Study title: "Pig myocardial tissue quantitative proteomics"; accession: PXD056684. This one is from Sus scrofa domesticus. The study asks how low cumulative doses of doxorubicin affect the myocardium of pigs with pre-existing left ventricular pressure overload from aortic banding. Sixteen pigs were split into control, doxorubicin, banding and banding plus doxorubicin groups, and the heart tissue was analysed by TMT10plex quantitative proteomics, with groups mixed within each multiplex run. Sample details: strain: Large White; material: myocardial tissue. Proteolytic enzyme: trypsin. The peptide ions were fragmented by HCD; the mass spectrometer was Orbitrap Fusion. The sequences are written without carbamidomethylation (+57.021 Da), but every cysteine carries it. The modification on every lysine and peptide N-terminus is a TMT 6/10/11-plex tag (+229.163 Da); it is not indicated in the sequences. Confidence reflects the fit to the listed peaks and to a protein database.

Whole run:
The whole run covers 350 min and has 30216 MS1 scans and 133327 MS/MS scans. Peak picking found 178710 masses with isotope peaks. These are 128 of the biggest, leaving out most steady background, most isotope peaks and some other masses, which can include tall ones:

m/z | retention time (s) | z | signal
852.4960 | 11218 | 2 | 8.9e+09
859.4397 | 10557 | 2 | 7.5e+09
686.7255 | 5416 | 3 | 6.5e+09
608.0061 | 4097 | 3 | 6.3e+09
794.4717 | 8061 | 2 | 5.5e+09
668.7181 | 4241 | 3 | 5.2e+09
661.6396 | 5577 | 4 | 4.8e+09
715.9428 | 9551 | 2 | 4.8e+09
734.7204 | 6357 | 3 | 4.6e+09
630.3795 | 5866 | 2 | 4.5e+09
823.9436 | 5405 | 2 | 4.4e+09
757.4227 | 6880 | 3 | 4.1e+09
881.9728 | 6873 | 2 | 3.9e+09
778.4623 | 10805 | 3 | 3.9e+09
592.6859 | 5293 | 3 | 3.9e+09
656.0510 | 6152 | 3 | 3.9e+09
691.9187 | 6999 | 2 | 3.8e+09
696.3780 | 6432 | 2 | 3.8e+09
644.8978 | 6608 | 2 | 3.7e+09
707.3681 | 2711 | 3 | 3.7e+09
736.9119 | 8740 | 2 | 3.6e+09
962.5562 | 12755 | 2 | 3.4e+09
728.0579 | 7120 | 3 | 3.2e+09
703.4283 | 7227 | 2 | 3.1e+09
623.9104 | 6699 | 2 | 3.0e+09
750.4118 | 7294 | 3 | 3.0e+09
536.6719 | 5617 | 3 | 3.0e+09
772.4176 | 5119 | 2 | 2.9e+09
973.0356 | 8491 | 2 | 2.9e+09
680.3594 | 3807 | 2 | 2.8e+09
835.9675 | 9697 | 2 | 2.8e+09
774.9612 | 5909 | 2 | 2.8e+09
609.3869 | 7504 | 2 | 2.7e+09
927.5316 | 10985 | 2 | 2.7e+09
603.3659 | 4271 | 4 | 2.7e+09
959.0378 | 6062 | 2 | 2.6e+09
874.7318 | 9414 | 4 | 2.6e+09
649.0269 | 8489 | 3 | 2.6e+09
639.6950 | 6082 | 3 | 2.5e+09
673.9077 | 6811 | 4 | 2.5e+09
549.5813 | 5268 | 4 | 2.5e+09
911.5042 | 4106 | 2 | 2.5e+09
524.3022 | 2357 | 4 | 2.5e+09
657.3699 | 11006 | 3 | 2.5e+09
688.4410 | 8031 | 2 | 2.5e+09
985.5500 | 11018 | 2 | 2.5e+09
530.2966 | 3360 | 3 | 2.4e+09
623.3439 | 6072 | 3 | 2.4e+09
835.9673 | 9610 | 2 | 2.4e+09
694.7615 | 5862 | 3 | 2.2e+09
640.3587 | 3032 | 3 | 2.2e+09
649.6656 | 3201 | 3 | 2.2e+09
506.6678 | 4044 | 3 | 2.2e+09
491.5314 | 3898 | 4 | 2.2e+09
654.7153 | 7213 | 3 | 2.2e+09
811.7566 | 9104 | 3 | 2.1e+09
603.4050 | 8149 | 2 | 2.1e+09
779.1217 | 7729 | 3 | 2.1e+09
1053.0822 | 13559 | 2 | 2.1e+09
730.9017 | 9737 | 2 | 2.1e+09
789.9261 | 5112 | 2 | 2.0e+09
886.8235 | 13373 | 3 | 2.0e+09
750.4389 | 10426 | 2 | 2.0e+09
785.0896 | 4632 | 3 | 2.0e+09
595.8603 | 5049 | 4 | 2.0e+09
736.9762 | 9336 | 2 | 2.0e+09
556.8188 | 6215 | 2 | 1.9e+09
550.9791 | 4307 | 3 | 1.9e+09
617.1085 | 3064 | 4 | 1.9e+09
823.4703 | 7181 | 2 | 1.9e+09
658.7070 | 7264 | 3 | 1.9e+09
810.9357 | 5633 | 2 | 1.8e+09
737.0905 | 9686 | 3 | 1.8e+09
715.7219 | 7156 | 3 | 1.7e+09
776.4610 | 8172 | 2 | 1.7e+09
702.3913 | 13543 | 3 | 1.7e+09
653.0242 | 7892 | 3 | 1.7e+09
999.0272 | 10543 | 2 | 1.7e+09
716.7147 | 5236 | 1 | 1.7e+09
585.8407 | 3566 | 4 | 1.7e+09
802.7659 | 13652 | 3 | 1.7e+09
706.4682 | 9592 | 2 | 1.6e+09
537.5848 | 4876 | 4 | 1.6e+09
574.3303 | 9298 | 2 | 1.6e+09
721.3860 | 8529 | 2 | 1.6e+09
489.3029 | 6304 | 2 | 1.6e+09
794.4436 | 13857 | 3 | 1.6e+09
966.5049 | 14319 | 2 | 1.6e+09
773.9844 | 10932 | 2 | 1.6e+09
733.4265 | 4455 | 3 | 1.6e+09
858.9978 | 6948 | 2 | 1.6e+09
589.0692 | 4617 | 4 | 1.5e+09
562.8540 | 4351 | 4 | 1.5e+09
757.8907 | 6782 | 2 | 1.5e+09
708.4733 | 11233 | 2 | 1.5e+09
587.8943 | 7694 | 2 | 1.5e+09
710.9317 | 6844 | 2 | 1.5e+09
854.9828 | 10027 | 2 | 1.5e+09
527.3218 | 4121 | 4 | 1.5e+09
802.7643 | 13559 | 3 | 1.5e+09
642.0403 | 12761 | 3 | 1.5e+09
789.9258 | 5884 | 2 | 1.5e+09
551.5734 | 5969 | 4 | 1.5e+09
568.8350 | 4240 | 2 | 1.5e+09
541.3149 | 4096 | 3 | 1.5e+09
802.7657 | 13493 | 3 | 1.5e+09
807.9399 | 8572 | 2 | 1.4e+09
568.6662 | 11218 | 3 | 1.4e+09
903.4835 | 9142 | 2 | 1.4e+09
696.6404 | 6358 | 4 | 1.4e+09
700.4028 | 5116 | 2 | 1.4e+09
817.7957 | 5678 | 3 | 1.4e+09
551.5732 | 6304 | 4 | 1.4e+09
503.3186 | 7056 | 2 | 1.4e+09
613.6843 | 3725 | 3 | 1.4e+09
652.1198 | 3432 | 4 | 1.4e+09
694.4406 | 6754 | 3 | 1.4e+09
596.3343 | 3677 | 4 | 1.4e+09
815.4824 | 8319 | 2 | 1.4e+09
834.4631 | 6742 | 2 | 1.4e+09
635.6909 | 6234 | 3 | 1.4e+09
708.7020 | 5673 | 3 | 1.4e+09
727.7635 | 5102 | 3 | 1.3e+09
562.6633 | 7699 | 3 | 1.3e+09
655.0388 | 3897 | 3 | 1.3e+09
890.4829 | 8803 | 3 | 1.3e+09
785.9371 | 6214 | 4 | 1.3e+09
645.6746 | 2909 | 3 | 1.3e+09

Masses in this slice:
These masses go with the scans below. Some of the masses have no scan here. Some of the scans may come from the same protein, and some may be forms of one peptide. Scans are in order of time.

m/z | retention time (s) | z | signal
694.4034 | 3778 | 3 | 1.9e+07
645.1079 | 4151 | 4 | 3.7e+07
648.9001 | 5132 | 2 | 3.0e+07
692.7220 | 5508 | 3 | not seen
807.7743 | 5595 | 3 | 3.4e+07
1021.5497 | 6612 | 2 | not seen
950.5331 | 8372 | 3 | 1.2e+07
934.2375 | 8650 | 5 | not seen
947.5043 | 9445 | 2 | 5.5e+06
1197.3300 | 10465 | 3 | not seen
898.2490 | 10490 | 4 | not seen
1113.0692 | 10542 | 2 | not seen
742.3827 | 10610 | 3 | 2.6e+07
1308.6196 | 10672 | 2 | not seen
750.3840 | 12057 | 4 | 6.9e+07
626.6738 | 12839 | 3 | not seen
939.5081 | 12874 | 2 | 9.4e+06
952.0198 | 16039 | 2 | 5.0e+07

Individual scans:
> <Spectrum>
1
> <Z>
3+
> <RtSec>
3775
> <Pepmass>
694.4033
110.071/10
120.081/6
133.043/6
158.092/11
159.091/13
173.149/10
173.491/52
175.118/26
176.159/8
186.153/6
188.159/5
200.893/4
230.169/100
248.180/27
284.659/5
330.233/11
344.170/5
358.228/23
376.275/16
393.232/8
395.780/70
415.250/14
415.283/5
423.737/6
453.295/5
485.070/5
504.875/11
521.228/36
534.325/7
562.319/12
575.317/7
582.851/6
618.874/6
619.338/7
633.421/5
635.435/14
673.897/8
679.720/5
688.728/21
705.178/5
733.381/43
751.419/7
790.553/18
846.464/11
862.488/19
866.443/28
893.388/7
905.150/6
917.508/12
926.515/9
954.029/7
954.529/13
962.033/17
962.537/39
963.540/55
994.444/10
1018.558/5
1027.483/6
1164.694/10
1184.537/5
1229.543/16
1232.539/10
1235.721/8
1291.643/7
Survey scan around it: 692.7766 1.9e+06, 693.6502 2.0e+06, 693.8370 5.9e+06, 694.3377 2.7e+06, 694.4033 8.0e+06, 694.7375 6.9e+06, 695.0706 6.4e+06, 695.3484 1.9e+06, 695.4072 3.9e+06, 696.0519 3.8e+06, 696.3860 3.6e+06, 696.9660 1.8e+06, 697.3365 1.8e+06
What each peak is: Imm-F = 120.081, whole tag = 230.169, a1 = 330.233, b1 = 358.228, y1 = 376.275, y3^2+ = 395.780, b2 = 415.250, y4^2+ = 453.295, a3 = 534.325, b3 = 562.319, y7^2+ = 582.851, b4 = 619.338, p-17^3+ = 688.728, b5 = 733.381, y3 = 790.553, b6 = 846.464, y13^2+ = 862.488, b7 = 917.508, b8 = 1018.558, y7 = 1164.694, b11 = 1291.643
Top hit: QGFGNIATSADGKK - secure
Protein: Fibrinogen beta chain (A0A8D0Z5X4)

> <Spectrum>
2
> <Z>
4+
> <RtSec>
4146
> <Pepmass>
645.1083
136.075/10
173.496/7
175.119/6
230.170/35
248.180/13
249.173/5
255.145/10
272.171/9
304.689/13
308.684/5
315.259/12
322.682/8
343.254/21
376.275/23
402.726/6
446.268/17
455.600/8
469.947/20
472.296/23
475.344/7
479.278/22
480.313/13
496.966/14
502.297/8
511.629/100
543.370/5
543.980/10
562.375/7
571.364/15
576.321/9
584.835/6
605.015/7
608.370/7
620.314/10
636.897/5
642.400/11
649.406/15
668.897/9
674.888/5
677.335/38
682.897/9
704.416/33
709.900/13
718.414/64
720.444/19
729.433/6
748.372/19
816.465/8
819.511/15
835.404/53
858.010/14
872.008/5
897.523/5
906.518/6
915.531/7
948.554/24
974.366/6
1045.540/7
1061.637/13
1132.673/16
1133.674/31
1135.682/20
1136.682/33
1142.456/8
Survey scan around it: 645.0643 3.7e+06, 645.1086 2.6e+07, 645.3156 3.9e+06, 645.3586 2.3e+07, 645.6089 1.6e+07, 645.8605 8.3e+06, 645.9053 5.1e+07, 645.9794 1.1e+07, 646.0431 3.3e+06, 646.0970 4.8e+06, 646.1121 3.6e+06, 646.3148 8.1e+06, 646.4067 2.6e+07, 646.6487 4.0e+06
What each peak is: Imm-Y = 136.075, y1 = 175.119, whole tag = 230.170, y2-17 = 255.145, y2 = 272.171, b3^2+ = 322.682, b10^3+ = 455.600, b11^3+ = 479.278, b12^3+ = 511.629, b13^3+ = 543.980, b8-17^2+ = 576.321, b8^2+ = 584.835, y5 = 620.314, y6 = 677.335, b10^2+ = 682.897, b11-17^2+ = 709.900, b11^2+ = 718.414, y7 = 748.372, y8 = 835.404, b14^2+ = 872.008, b15-18^2+ = 906.518, b15^2+ = 915.531, y10 = 1045.540
Top hit: REEAPSLRPVAPPISAGGYQPR - secure
Protein: Fibrinogen beta chain (A0A8D0Z5X4)

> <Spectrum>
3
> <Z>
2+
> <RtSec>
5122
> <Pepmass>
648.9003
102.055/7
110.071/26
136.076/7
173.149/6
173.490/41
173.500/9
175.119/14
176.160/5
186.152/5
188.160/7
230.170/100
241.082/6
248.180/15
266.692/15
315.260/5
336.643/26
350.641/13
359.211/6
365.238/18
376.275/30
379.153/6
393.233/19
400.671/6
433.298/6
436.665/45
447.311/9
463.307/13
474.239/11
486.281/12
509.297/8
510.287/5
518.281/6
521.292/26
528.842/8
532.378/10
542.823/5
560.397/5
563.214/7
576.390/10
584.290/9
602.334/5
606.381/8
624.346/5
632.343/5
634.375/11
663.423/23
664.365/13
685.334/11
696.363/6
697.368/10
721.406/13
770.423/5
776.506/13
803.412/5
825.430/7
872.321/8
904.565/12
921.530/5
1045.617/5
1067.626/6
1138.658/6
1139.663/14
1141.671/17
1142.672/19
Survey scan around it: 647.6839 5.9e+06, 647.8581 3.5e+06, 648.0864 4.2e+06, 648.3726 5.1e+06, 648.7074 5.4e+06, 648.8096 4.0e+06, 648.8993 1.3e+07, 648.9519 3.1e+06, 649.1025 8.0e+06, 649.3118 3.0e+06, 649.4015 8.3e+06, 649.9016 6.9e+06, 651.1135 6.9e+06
What each peak is: Imm-Y = 136.076, whole tag = 230.170, a1 = 365.238, y1 = 376.275, b1 = 393.233, y2 = 463.307, b2 = 521.292, y3 = 576.390, a3 = 606.381, b3 = 634.375, y4 = 663.423, b4 = 721.406, y5 = 776.506, y6 = 904.565, b6 = 921.530
Top hit: YQISLSK - secure
Protein: Fibrinogen beta chain (A0A8D0Z5X4)

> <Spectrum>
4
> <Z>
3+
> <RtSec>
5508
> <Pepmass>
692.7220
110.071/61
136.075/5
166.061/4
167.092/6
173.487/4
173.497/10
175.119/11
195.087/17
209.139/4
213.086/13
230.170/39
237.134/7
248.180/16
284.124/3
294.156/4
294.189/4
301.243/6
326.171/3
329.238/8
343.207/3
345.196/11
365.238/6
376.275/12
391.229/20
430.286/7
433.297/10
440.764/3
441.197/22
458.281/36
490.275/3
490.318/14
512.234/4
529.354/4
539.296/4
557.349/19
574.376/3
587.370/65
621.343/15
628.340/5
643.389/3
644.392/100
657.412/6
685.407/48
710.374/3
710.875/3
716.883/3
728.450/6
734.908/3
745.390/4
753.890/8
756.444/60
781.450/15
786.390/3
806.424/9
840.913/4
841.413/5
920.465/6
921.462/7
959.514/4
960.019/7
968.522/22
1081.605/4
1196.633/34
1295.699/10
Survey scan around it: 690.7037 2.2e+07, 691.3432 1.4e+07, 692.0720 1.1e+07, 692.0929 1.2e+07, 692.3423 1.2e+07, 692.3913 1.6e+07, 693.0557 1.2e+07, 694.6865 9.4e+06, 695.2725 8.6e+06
What each peak is: Imm-H = 110.071, internal-HG-28 = 167.092, internal-HG = 195.087, internal-VH-28 = 209.139, internal-PD = 213.086, whole tag = 230.170, internal-VH = 237.134, internal-APD = 284.124, internal-VHG = 294.156, y4^2+ = 294.189, a1 = 301.243, internal-PDI = 326.171, b1 = 329.238, y1 = 376.275, y6^2+ = 391.229, a2 = 430.286, y2 = 433.297, y7^2+ = 440.764, internal-PDID = 441.197, b2 = 458.281, y3 = 490.318, a3 = 529.354, b3 = 557.349, y4 = 587.370, y5 = 644.392, a4 = 657.412, b4 = 685.407, b11^2+ = 716.883, a5 = 728.450, b12^2+ = 745.390, b5 = 756.444, y6 = 781.450, b7 = 968.522, b8 = 1081.605, b9 = 1196.633, b10 = 1295.699
Top hit: VEVQAPDIDVHGPGGK - secure
Protein: a variant or close relative of AHNAK nucleoprotein (AHNAK, A0ABB5UP96)

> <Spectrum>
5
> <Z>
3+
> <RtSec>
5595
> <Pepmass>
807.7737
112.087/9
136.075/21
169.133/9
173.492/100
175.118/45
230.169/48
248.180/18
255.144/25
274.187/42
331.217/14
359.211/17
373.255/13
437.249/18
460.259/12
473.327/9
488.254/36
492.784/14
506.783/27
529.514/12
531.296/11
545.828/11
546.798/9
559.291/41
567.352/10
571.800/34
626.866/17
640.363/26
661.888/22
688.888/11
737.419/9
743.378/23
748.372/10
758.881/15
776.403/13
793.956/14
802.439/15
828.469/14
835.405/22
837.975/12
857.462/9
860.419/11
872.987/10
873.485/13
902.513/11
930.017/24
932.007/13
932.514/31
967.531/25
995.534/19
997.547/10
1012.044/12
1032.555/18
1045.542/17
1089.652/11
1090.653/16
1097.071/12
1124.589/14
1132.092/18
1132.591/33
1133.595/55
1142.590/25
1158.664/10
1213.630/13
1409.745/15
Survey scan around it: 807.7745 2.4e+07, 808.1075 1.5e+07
Compared with scan 2, the neutral mass is about 156.10 Da lighter. Recurring here: that scan's y1, y7, y8 and y10. Shifted by that mass, divided by the ion's charge: that scan's b8^2+ to 506.783 (b7^2+ here), b11^2+ to 640.363 (b10^2+ here), b14^2+ to 793.956 (b13^2+ here).
What each peak is: Imm-R-17 = 112.087, Imm-Y = 136.075, y1 = 175.118, whole tag = 230.169, y2-17 = 255.144, a1 = 331.217, b1 = 359.211, a2 = 460.259, b2 = 488.254, b7^2+ = 506.783, a3 = 531.296, b8-17^2+ = 546.798, b3 = 559.291, y11^2+ = 571.800, b10^2+ = 640.363, b11^2+ = 688.888, b12^2+ = 737.419, b5 = 743.378, y7 = 748.372, b13^2+ = 793.956, b14-18^2+ = 828.469, y8 = 835.405, b15^2+ = 872.987, b15^2+ 13C = 873.485, b17^2+ = 930.017, y18^2+ = 932.007, y19^2+ = 967.531, b7-17 = 995.534, y10 = 1045.542, y11-18 = 1124.589, y11 = 1142.590, y12 = 1213.630, y14 = 1409.745
Top hit: EEAPSLRPVAPPISAGGYQPR - secure
Protein: Fibrinogen beta chain (A0A8D0Z5X4)

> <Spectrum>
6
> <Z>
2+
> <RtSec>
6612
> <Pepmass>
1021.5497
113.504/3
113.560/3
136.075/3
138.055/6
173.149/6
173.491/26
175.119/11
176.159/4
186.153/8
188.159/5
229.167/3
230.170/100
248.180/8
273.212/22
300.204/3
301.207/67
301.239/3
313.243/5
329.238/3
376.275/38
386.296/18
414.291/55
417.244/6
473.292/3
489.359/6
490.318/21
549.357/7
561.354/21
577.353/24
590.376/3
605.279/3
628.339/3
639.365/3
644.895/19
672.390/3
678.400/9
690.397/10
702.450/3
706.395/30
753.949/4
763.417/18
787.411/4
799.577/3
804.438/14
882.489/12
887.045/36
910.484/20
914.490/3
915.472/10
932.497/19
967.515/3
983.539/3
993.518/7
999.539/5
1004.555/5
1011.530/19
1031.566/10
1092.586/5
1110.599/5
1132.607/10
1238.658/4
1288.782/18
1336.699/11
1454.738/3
What each peak is: Imm-Y = 136.075, whole tag = 230.170, a1 = 273.212, b1 = 301.207, y1 = 376.275, a2 = 386.296, b2 = 414.291, y2-17 = 473.292, y2 = 490.318, a3 = 549.357, y3 = 561.354, b3 = 577.353, y4-18 = 672.390, a4 = 678.400, y4 = 690.397, b4 = 706.395, b5 = 763.417, y5-17 = 787.411, y5 = 804.438, a6 = 882.489, b6 = 910.484, y6-18 = 914.490, y6-17 = 915.472, y6 = 932.497, a7 = 983.539, b7-18 = 993.518, b7 = 1011.530, y7 = 1031.566, b8-18 = 1092.586, b8 = 1110.599, y8 = 1132.607, b9 = 1238.658, y10 = 1336.699
Top hit: AIYEGFTVQNEANK - secure
Protein: Fibrinogen beta chain (A0A8D0Z5X4)

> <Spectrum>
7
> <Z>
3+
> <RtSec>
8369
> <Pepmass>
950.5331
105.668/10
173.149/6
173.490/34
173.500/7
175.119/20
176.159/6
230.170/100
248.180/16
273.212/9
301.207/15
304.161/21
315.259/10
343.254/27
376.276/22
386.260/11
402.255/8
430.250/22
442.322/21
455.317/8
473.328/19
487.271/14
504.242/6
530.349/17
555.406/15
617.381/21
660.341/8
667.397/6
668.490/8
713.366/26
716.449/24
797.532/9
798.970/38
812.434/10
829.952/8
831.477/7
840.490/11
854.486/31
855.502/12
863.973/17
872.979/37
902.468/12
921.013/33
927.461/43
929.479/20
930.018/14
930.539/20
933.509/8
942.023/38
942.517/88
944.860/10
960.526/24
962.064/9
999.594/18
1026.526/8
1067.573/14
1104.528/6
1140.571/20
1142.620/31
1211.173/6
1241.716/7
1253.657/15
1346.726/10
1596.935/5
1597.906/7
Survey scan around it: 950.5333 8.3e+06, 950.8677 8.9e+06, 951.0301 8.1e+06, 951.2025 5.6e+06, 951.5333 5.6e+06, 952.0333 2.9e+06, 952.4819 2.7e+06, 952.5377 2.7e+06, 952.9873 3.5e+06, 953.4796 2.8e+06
What each peak is: whole tag = 230.170, a1 = 273.212, b1 = 301.207, y1 = 376.276, a2 = 402.255, b2 = 430.250, y2-18 = 455.317, y2 = 473.328, b3 = 487.271, y3 = 530.349, y4 = 617.381, internal-PKPD = 667.397, b5 = 713.366, y5 = 716.449, y11^2+ = 798.970, b6 = 812.434, y6 = 831.477, b12^2+ = 854.486, b7 = 927.461, y7 = 930.539, p-17^3+ = 944.860, b14^2+ = 960.526, y14^2+ = 962.064, b8 = 1026.526, b16^2+ = 1067.573, b9 = 1140.571, y9 = 1142.620, b10 = 1253.657, y11 = 1596.935
Top hit: AEGPEVDVNLPKPDVDVSGPK - secure
Protein: a variant or close relative of AHNAK nucleoprotein (AHNAK, A0ABB5UP96)

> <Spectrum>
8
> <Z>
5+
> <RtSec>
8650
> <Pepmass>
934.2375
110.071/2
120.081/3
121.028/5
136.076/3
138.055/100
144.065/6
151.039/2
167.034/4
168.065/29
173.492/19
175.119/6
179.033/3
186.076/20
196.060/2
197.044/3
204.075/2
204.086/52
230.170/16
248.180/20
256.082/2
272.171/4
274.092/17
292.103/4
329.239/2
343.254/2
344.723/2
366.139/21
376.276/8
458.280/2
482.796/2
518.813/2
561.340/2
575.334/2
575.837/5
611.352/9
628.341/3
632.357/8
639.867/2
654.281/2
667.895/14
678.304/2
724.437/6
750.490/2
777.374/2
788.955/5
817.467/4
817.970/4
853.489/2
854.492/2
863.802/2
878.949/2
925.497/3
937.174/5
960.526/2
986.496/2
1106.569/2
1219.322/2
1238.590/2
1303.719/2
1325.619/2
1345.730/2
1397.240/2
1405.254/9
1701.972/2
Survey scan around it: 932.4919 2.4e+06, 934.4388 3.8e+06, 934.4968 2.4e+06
What each peak is: Imm-Y = 136.076, oxonium HexNAc fragment = 138.055, oxonium HexNAc fragment = 144.065, oxonium HexNAc-2H2O = 168.065, y1 = 175.119, oxonium HexNAc-H2O = 186.076, oxonium HexNAc = 204.086, whole tag = 230.170, oxonium HexHexNAc = 366.139, b6^2+ = 518.813, b7^2+ = 575.837, b8^2+ = 611.352, b9^2+ = 667.895, b10^2+ = 724.437, b2 = 750.490, b11^2+ = 788.955, b12^2+ = 817.467, b12^2+ 13C = 817.970, Y1^3+ = 937.174, b15^2+ = 960.526, Y0^2+ = 1303.719, Y1^2+ = 1405.254
Top hit: YKGTAGNALLEGASQLVGENR plus an N-glycan near 2061 Da; its composition is open - probable
Protein: Fibrinogen beta chain (A0A8D0Z5X4)

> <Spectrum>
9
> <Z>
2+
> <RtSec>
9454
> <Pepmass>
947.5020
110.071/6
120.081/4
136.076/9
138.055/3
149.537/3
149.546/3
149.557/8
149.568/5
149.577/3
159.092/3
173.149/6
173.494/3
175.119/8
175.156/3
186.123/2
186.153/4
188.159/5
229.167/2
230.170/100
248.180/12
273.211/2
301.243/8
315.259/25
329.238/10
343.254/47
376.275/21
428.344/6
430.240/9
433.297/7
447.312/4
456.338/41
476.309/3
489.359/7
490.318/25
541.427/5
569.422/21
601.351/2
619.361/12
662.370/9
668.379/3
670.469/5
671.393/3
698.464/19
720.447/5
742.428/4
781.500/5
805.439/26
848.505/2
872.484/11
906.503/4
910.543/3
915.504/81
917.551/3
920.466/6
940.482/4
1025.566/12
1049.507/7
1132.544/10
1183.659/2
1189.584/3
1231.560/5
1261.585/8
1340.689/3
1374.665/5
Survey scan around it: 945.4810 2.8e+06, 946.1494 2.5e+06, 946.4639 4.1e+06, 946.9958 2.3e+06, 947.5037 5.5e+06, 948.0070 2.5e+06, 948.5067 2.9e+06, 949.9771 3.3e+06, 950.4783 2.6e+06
What each peak is: Imm-W = 159.092, whole tag = 230.170, a1 = 315.259, b1 = 343.254, y1 = 376.275, a2 = 428.344, y2 = 433.297, b2 = 456.338, y3 = 490.318, a3 = 541.427, b3 = 569.422, y4-18 = 601.351, y4 = 619.361, a4 = 670.469, b4 = 698.464, b5-64 = 781.500, y5 = 805.439, b6-64 = 910.543, p-64^2+ = 915.504, y6 = 920.466, b7-64 = 1025.566, y7 = 1049.507, y8-64 = 1132.544, y9-64 = 1261.585, b9-64 = 1340.689, y10-64 = 1374.665
Top hit: LLIEM[+15.9949]EDWEGGK - secure
Protein: Fibrinogen beta chain (A0A8D0Z5X4)

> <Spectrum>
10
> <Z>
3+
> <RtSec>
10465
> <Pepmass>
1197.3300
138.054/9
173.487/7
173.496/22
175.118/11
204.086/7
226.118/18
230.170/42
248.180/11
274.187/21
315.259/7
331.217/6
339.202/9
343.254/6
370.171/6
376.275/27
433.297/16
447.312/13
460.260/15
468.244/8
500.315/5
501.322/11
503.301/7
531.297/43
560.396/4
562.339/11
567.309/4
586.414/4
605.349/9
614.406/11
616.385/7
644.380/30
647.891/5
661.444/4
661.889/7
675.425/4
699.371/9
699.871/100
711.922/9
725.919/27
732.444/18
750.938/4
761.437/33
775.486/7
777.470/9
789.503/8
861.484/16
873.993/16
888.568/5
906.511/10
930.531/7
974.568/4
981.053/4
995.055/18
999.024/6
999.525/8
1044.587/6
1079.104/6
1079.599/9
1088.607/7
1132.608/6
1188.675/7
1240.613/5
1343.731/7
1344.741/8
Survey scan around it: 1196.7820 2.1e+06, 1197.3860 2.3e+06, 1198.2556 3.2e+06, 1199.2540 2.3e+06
What each peak is: whole tag = 230.170, internal-PQL = 339.202, internal-PSAN = 370.171, y1 = 376.275, y2 = 433.297, internal-PQLE = 468.244, b3 = 500.315, b3 13C = 501.322, y3 = 562.339, internal-PQLEV = 567.309, b11^2+ = 605.349, b12^2+ = 661.889, y4 = 675.425, y12-17^2+ = 699.371, y12-17^2+ 13C = 699.871, b13^2+ = 725.919, y5 = 732.444, b14^2+ = 761.437, y6 = 861.484, b16^2+ = 873.993, b17^2+ = 930.531, y7 = 974.568, b18^2+ = 995.055, b19^2+ = 1044.587, b20-18^2+ = 1079.104, b20-17^2+ = 1079.599, y8 = 1088.607, y11 = 1343.731, y11 13C = 1344.741
Top hit: GGRPGLTIGGNIQAPQLEVSAPSANIEGLEGK picked at isotope +1 - secure
Protein: a variant or close relative of AHNAK nucleoprotein (AHNAK, A0ABB5UP96)

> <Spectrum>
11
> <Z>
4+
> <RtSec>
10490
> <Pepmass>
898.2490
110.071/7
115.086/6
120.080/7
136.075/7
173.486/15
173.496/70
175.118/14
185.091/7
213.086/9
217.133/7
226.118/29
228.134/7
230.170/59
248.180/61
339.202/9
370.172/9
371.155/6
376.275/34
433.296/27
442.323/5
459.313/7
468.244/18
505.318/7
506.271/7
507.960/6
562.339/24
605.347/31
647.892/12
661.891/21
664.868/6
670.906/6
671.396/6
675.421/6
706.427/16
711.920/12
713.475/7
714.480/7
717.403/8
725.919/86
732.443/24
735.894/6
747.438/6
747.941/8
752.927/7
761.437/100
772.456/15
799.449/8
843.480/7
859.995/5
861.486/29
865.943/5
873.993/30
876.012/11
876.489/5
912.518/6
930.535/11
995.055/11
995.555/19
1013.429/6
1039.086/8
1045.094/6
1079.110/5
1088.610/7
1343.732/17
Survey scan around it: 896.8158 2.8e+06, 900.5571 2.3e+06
What each peak is: internal-PS = 185.091, internal-PQ = 226.118, internal-NI = 228.134, whole tag = 230.170, internal-PQL = 339.202, internal-PSAN = 370.172, y1 = 376.275, y2 = 433.296, internal-PQLE = 468.244, y3 = 562.339, b11^2+ = 605.347, b12^2+ = 661.891, y4 = 675.421, b13-17^2+ = 717.403, b13^2+ = 725.919, y5 = 732.443, b14-17^2+ = 752.927, b14^2+ = 761.437, y6-18 = 843.480, y6 = 861.486, b16^2+ = 873.993, b17^2+ = 930.535, b18^2+ = 995.055, b18^2+ 13C = 995.555, b20-18^2+ = 1079.110, y8 = 1088.610, y11 = 1343.732
Top hit: GGRPGLTIGGNIQAPQLEVSAPSANIEGLEGK picked at isotope +1 - probable
Protein: a variant or close relative of AHNAK nucleoprotein (AHNAK, A0ABB5UP96)

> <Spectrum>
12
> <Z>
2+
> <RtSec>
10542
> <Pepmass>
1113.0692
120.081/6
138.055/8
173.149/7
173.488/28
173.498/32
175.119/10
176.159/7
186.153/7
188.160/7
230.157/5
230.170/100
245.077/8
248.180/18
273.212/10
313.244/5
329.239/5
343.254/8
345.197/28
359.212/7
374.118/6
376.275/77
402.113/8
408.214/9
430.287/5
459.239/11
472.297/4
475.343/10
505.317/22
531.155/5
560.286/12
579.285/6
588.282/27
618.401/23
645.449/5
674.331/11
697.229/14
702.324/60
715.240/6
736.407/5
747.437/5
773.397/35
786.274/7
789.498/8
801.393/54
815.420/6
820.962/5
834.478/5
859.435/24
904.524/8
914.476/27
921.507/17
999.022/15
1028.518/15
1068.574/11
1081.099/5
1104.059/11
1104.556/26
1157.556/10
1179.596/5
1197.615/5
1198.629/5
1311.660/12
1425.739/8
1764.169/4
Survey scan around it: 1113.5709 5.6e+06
What each peak is: Imm-F = 120.081, whole tag = 230.170, b1 = 345.197, y1 = 376.275, b2 = 459.239, y2 = 505.317, a3 = 560.286, b3 = 588.282, y3 = 618.401, a4 = 674.331, b4 = 702.324, y4 = 747.437, a5 = 773.397, b5 = 801.393, y5 = 834.478, b6 = 914.476, y6 = 921.507, b7 = 1028.518, y7 = 1068.574, p-18^2+ = 1104.059, p-17^2+ = 1104.556, b8 = 1157.556, y8-18 = 1179.596, y8 = 1197.615, y9 = 1311.660
Top hit: DNENVINEFSSELEK - secure
Protein: Fibrinogen beta chain (A0A8D0Z5X4)

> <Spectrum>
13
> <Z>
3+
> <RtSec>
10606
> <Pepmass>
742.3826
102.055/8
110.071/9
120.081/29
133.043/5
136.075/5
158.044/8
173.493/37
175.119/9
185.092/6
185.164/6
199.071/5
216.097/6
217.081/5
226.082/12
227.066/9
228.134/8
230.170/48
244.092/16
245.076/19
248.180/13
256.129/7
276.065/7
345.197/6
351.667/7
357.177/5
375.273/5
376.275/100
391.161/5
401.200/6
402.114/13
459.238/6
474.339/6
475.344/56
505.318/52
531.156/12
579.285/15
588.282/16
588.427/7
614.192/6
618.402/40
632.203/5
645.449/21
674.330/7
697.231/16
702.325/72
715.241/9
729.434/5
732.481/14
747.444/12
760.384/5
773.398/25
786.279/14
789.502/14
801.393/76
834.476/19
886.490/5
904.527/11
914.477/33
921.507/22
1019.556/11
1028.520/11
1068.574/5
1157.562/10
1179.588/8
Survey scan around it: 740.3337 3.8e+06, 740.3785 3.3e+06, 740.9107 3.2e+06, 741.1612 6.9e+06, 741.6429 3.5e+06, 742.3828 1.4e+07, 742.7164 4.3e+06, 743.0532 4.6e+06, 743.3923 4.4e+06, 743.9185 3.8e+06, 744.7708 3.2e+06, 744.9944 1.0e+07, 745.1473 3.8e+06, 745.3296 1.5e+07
Same neutral mass as scan 12, at another charge. Recurring here: that scan's b8, y1, y2, y3, y4, y5, y6 and y7.
What each peak is: Imm-E = 102.055, Imm-F = 120.081, internal-SE-18 = 199.071, internal-NE-28 = 216.097, internal-SE = 217.081, internal-NE-18 = 226.082, internal-IN = 228.134, whole tag = 230.170, internal-NE = 244.092, b1 = 345.197, internal-INE = 357.177, y1 = 376.275, internal-NEF = 391.161, b2 = 459.238, y2 = 505.318, b3 = 588.282, y3 = 618.402, a4 = 674.330, b4 = 702.325, y4-18 = 729.434, y4 = 747.444, a5 = 773.398, b5 = 801.393, y5 = 834.476, b6 = 914.477, y6 = 921.507, b7 = 1028.520, y7 = 1068.574, b8 = 1157.562
Top hit: DNENVINEFSSELEK - secure
Protein: Fibrinogen beta chain (A0A8D0Z5X4)

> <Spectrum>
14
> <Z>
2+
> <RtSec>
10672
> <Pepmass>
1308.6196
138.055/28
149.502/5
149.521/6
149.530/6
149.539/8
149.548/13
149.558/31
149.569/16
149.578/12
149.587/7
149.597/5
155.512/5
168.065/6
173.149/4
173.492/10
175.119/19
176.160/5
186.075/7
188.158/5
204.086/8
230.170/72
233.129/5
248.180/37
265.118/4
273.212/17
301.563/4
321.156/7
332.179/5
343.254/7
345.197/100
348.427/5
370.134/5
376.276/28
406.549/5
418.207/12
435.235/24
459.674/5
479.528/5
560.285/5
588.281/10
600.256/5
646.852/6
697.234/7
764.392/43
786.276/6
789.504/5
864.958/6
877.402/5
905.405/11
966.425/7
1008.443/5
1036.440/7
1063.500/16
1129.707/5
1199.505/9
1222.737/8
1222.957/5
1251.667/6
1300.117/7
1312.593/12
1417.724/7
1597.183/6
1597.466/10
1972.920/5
What each peak is: y1 = 175.119, whole tag = 230.170, y2-17 = 321.156, b1 = 345.197, y3-17 = 418.207, y3 = 435.235, a4 = 560.285, b4 = 588.281, y6 = 764.392, b7 = 905.405, a8 = 1008.443, b8 = 1036.440, y9 = 1063.500, b9 = 1199.505, p-17^2+ = 1300.117, b10 = 1312.593, y12 = 1417.724
Top hit: N[+0.9840]GGETSEMYLIQPSDSIEPYR - secure
Protein: Fibrinogen beta chain (A0A8D0Z5X4)

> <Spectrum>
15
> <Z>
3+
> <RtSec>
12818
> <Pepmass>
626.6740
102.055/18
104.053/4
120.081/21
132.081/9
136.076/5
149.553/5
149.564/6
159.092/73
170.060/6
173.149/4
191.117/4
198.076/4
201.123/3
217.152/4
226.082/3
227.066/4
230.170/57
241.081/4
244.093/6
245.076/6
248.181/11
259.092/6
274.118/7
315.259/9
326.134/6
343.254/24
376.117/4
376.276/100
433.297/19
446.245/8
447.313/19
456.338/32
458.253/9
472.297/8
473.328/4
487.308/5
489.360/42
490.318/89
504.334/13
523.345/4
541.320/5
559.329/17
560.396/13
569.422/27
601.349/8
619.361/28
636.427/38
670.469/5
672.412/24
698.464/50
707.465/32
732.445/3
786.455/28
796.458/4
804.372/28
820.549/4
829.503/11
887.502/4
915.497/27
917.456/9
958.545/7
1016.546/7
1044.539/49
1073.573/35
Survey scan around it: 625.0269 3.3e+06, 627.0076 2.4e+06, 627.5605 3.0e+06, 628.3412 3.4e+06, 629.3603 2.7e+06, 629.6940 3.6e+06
Against scan 9, this peptide measures about 15.99 Da lighter. The peaks in common include that scan's b1, b2, b3, b4, y1, y2, y3 and y4.
What each peak is: Imm-E = 102.055, Imm-M = 104.053, Imm-W = 159.092, y2^2+ = 217.152, internal-EGG-18 = 226.082, internal-ED-18 = 227.066, whole tag = 230.170, internal-EGG = 244.093, internal-ED = 245.076, a1 = 315.259, b1 = 343.254, internal-MED = 376.117, y1 = 376.276, y2 = 433.297, b2 = 456.338, y3 = 490.318, b3 = 569.422, y4-18 = 601.349, y4 = 619.361, a4 = 670.469, b4 = 698.464, b5 = 829.503, b6 = 958.545, b7 = 1073.573
Top hit: LLIEMEDWEGGK - secure
Protein: Fibrinogen beta chain (A0A8D0Z5X4)

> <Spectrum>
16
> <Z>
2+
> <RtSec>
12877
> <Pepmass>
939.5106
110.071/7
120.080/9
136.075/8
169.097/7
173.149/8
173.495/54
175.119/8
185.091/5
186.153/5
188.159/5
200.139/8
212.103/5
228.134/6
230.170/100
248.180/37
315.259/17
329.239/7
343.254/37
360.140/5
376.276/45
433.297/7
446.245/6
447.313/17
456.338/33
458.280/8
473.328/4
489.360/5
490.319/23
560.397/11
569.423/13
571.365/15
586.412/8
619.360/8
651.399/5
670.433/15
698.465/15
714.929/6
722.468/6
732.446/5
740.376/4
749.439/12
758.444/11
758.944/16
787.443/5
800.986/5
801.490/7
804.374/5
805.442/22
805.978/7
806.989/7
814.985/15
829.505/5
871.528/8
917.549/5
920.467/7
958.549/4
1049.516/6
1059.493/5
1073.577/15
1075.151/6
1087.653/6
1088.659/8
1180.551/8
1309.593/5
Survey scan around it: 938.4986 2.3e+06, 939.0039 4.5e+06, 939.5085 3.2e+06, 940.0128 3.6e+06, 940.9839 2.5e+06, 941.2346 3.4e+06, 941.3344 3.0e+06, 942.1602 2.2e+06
The same neutral mass as scan 15, in a different charge state. Recurring here: that scan's b4, b5, b6, b7, y1, y2, y3 and y4.
What each peak is: whole tag = 230.170, a1 = 315.259, b1 = 343.254, y1 = 376.276, y2 = 433.297, b2 = 456.338, y3 = 490.319, b3 = 569.423, y4 = 619.360, b4 = 698.465, y5 = 805.442, b5 = 829.505, y6 = 920.467, b6 = 958.549, y7 = 1049.516, b7 = 1073.577, y8 = 1180.551, y9 = 1309.593
Top hit: LLIEMEDWEGGK - secure
Protein: Fibrinogen beta chain (A0A8D0Z5X4)

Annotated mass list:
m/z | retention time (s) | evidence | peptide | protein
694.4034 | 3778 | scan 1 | QGFGNIATSADGKK | Fibrinogen beta chain (A0A8D0Z5X4)
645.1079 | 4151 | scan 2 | REEAPSLRPVAPPISAGGYQPR | Fibrinogen beta chain (A0A8D0Z5X4)
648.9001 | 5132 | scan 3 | YQISLSK | Fibrinogen beta chain (A0A8D0Z5X4)
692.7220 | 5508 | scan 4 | VEVQAPDIDVHGPGGK | a variant or close relative of AHNAK
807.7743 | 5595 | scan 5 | EEAPSLRPVAPPISAGGYQPR | Fibrinogen beta chain (A0A8D0Z5X4)
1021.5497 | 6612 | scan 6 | AIYEGFTVQNEANK | Fibrinogen beta chain (A0A8D0Z5X4)
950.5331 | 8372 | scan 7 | AEGPEVDVNLPKPDVDVSGPK | a variant or close relative of AHNAK
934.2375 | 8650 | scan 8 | YKGTAGNALLEGASQLVGENR plus an N-glycan near 2061 Da; its composition is open | Fibrinogen beta chain (A0A8D0Z5X4)
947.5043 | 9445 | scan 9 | LLIEM[+15.9949]EDWEGGK | Fibrinogen beta chain (A0A8D0Z5X4)
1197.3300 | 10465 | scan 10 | GGRPGLTIGGNIQAPQLEVSAPSANIEGLEGK picked at isotope +1 | a variant or close relative of AHNAK
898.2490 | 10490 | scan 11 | GGRPGLTIGGNIQAPQLEVSAPSANIEGLEGK picked at isotope +1 | a variant or close relative of AHNAK
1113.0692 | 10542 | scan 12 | DNENVINEFSSELEK | Fibrinogen beta chain (A0A8D0Z5X4)
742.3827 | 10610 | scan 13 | DNENVINEFSSELEK | Fibrinogen beta chain (A0A8D0Z5X4)
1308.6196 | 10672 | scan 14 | N[+0.9840]GGETSEMYLIQPSDSIEPYR | Fibrinogen beta chain (A0A8D0Z5X4)
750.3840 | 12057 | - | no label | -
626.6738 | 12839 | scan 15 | LLIEMEDWEGGK | Fibrinogen beta chain (A0A8D0Z5X4)
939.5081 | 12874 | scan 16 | LLIEMEDWEGGK | Fibrinogen beta chain (A0A8D0Z5X4)
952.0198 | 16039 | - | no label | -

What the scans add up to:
- Scans 1, 2, 3, 5, 6, 8, 9, 12, 13, 14, 15 and 16: 9 peptides of Fibrinogen beta chain (A0A8D0Z5X4). These scans cover residues 57-78, 168-182, 251-271, 305-318, 344-355 and 358-399 of its 534 residues.
- Scans 4, 7, 10 and 11: 3 peptides of AHNAK nucleoprotein (AHNAK, A0ABB5UP96) or of its close relatives.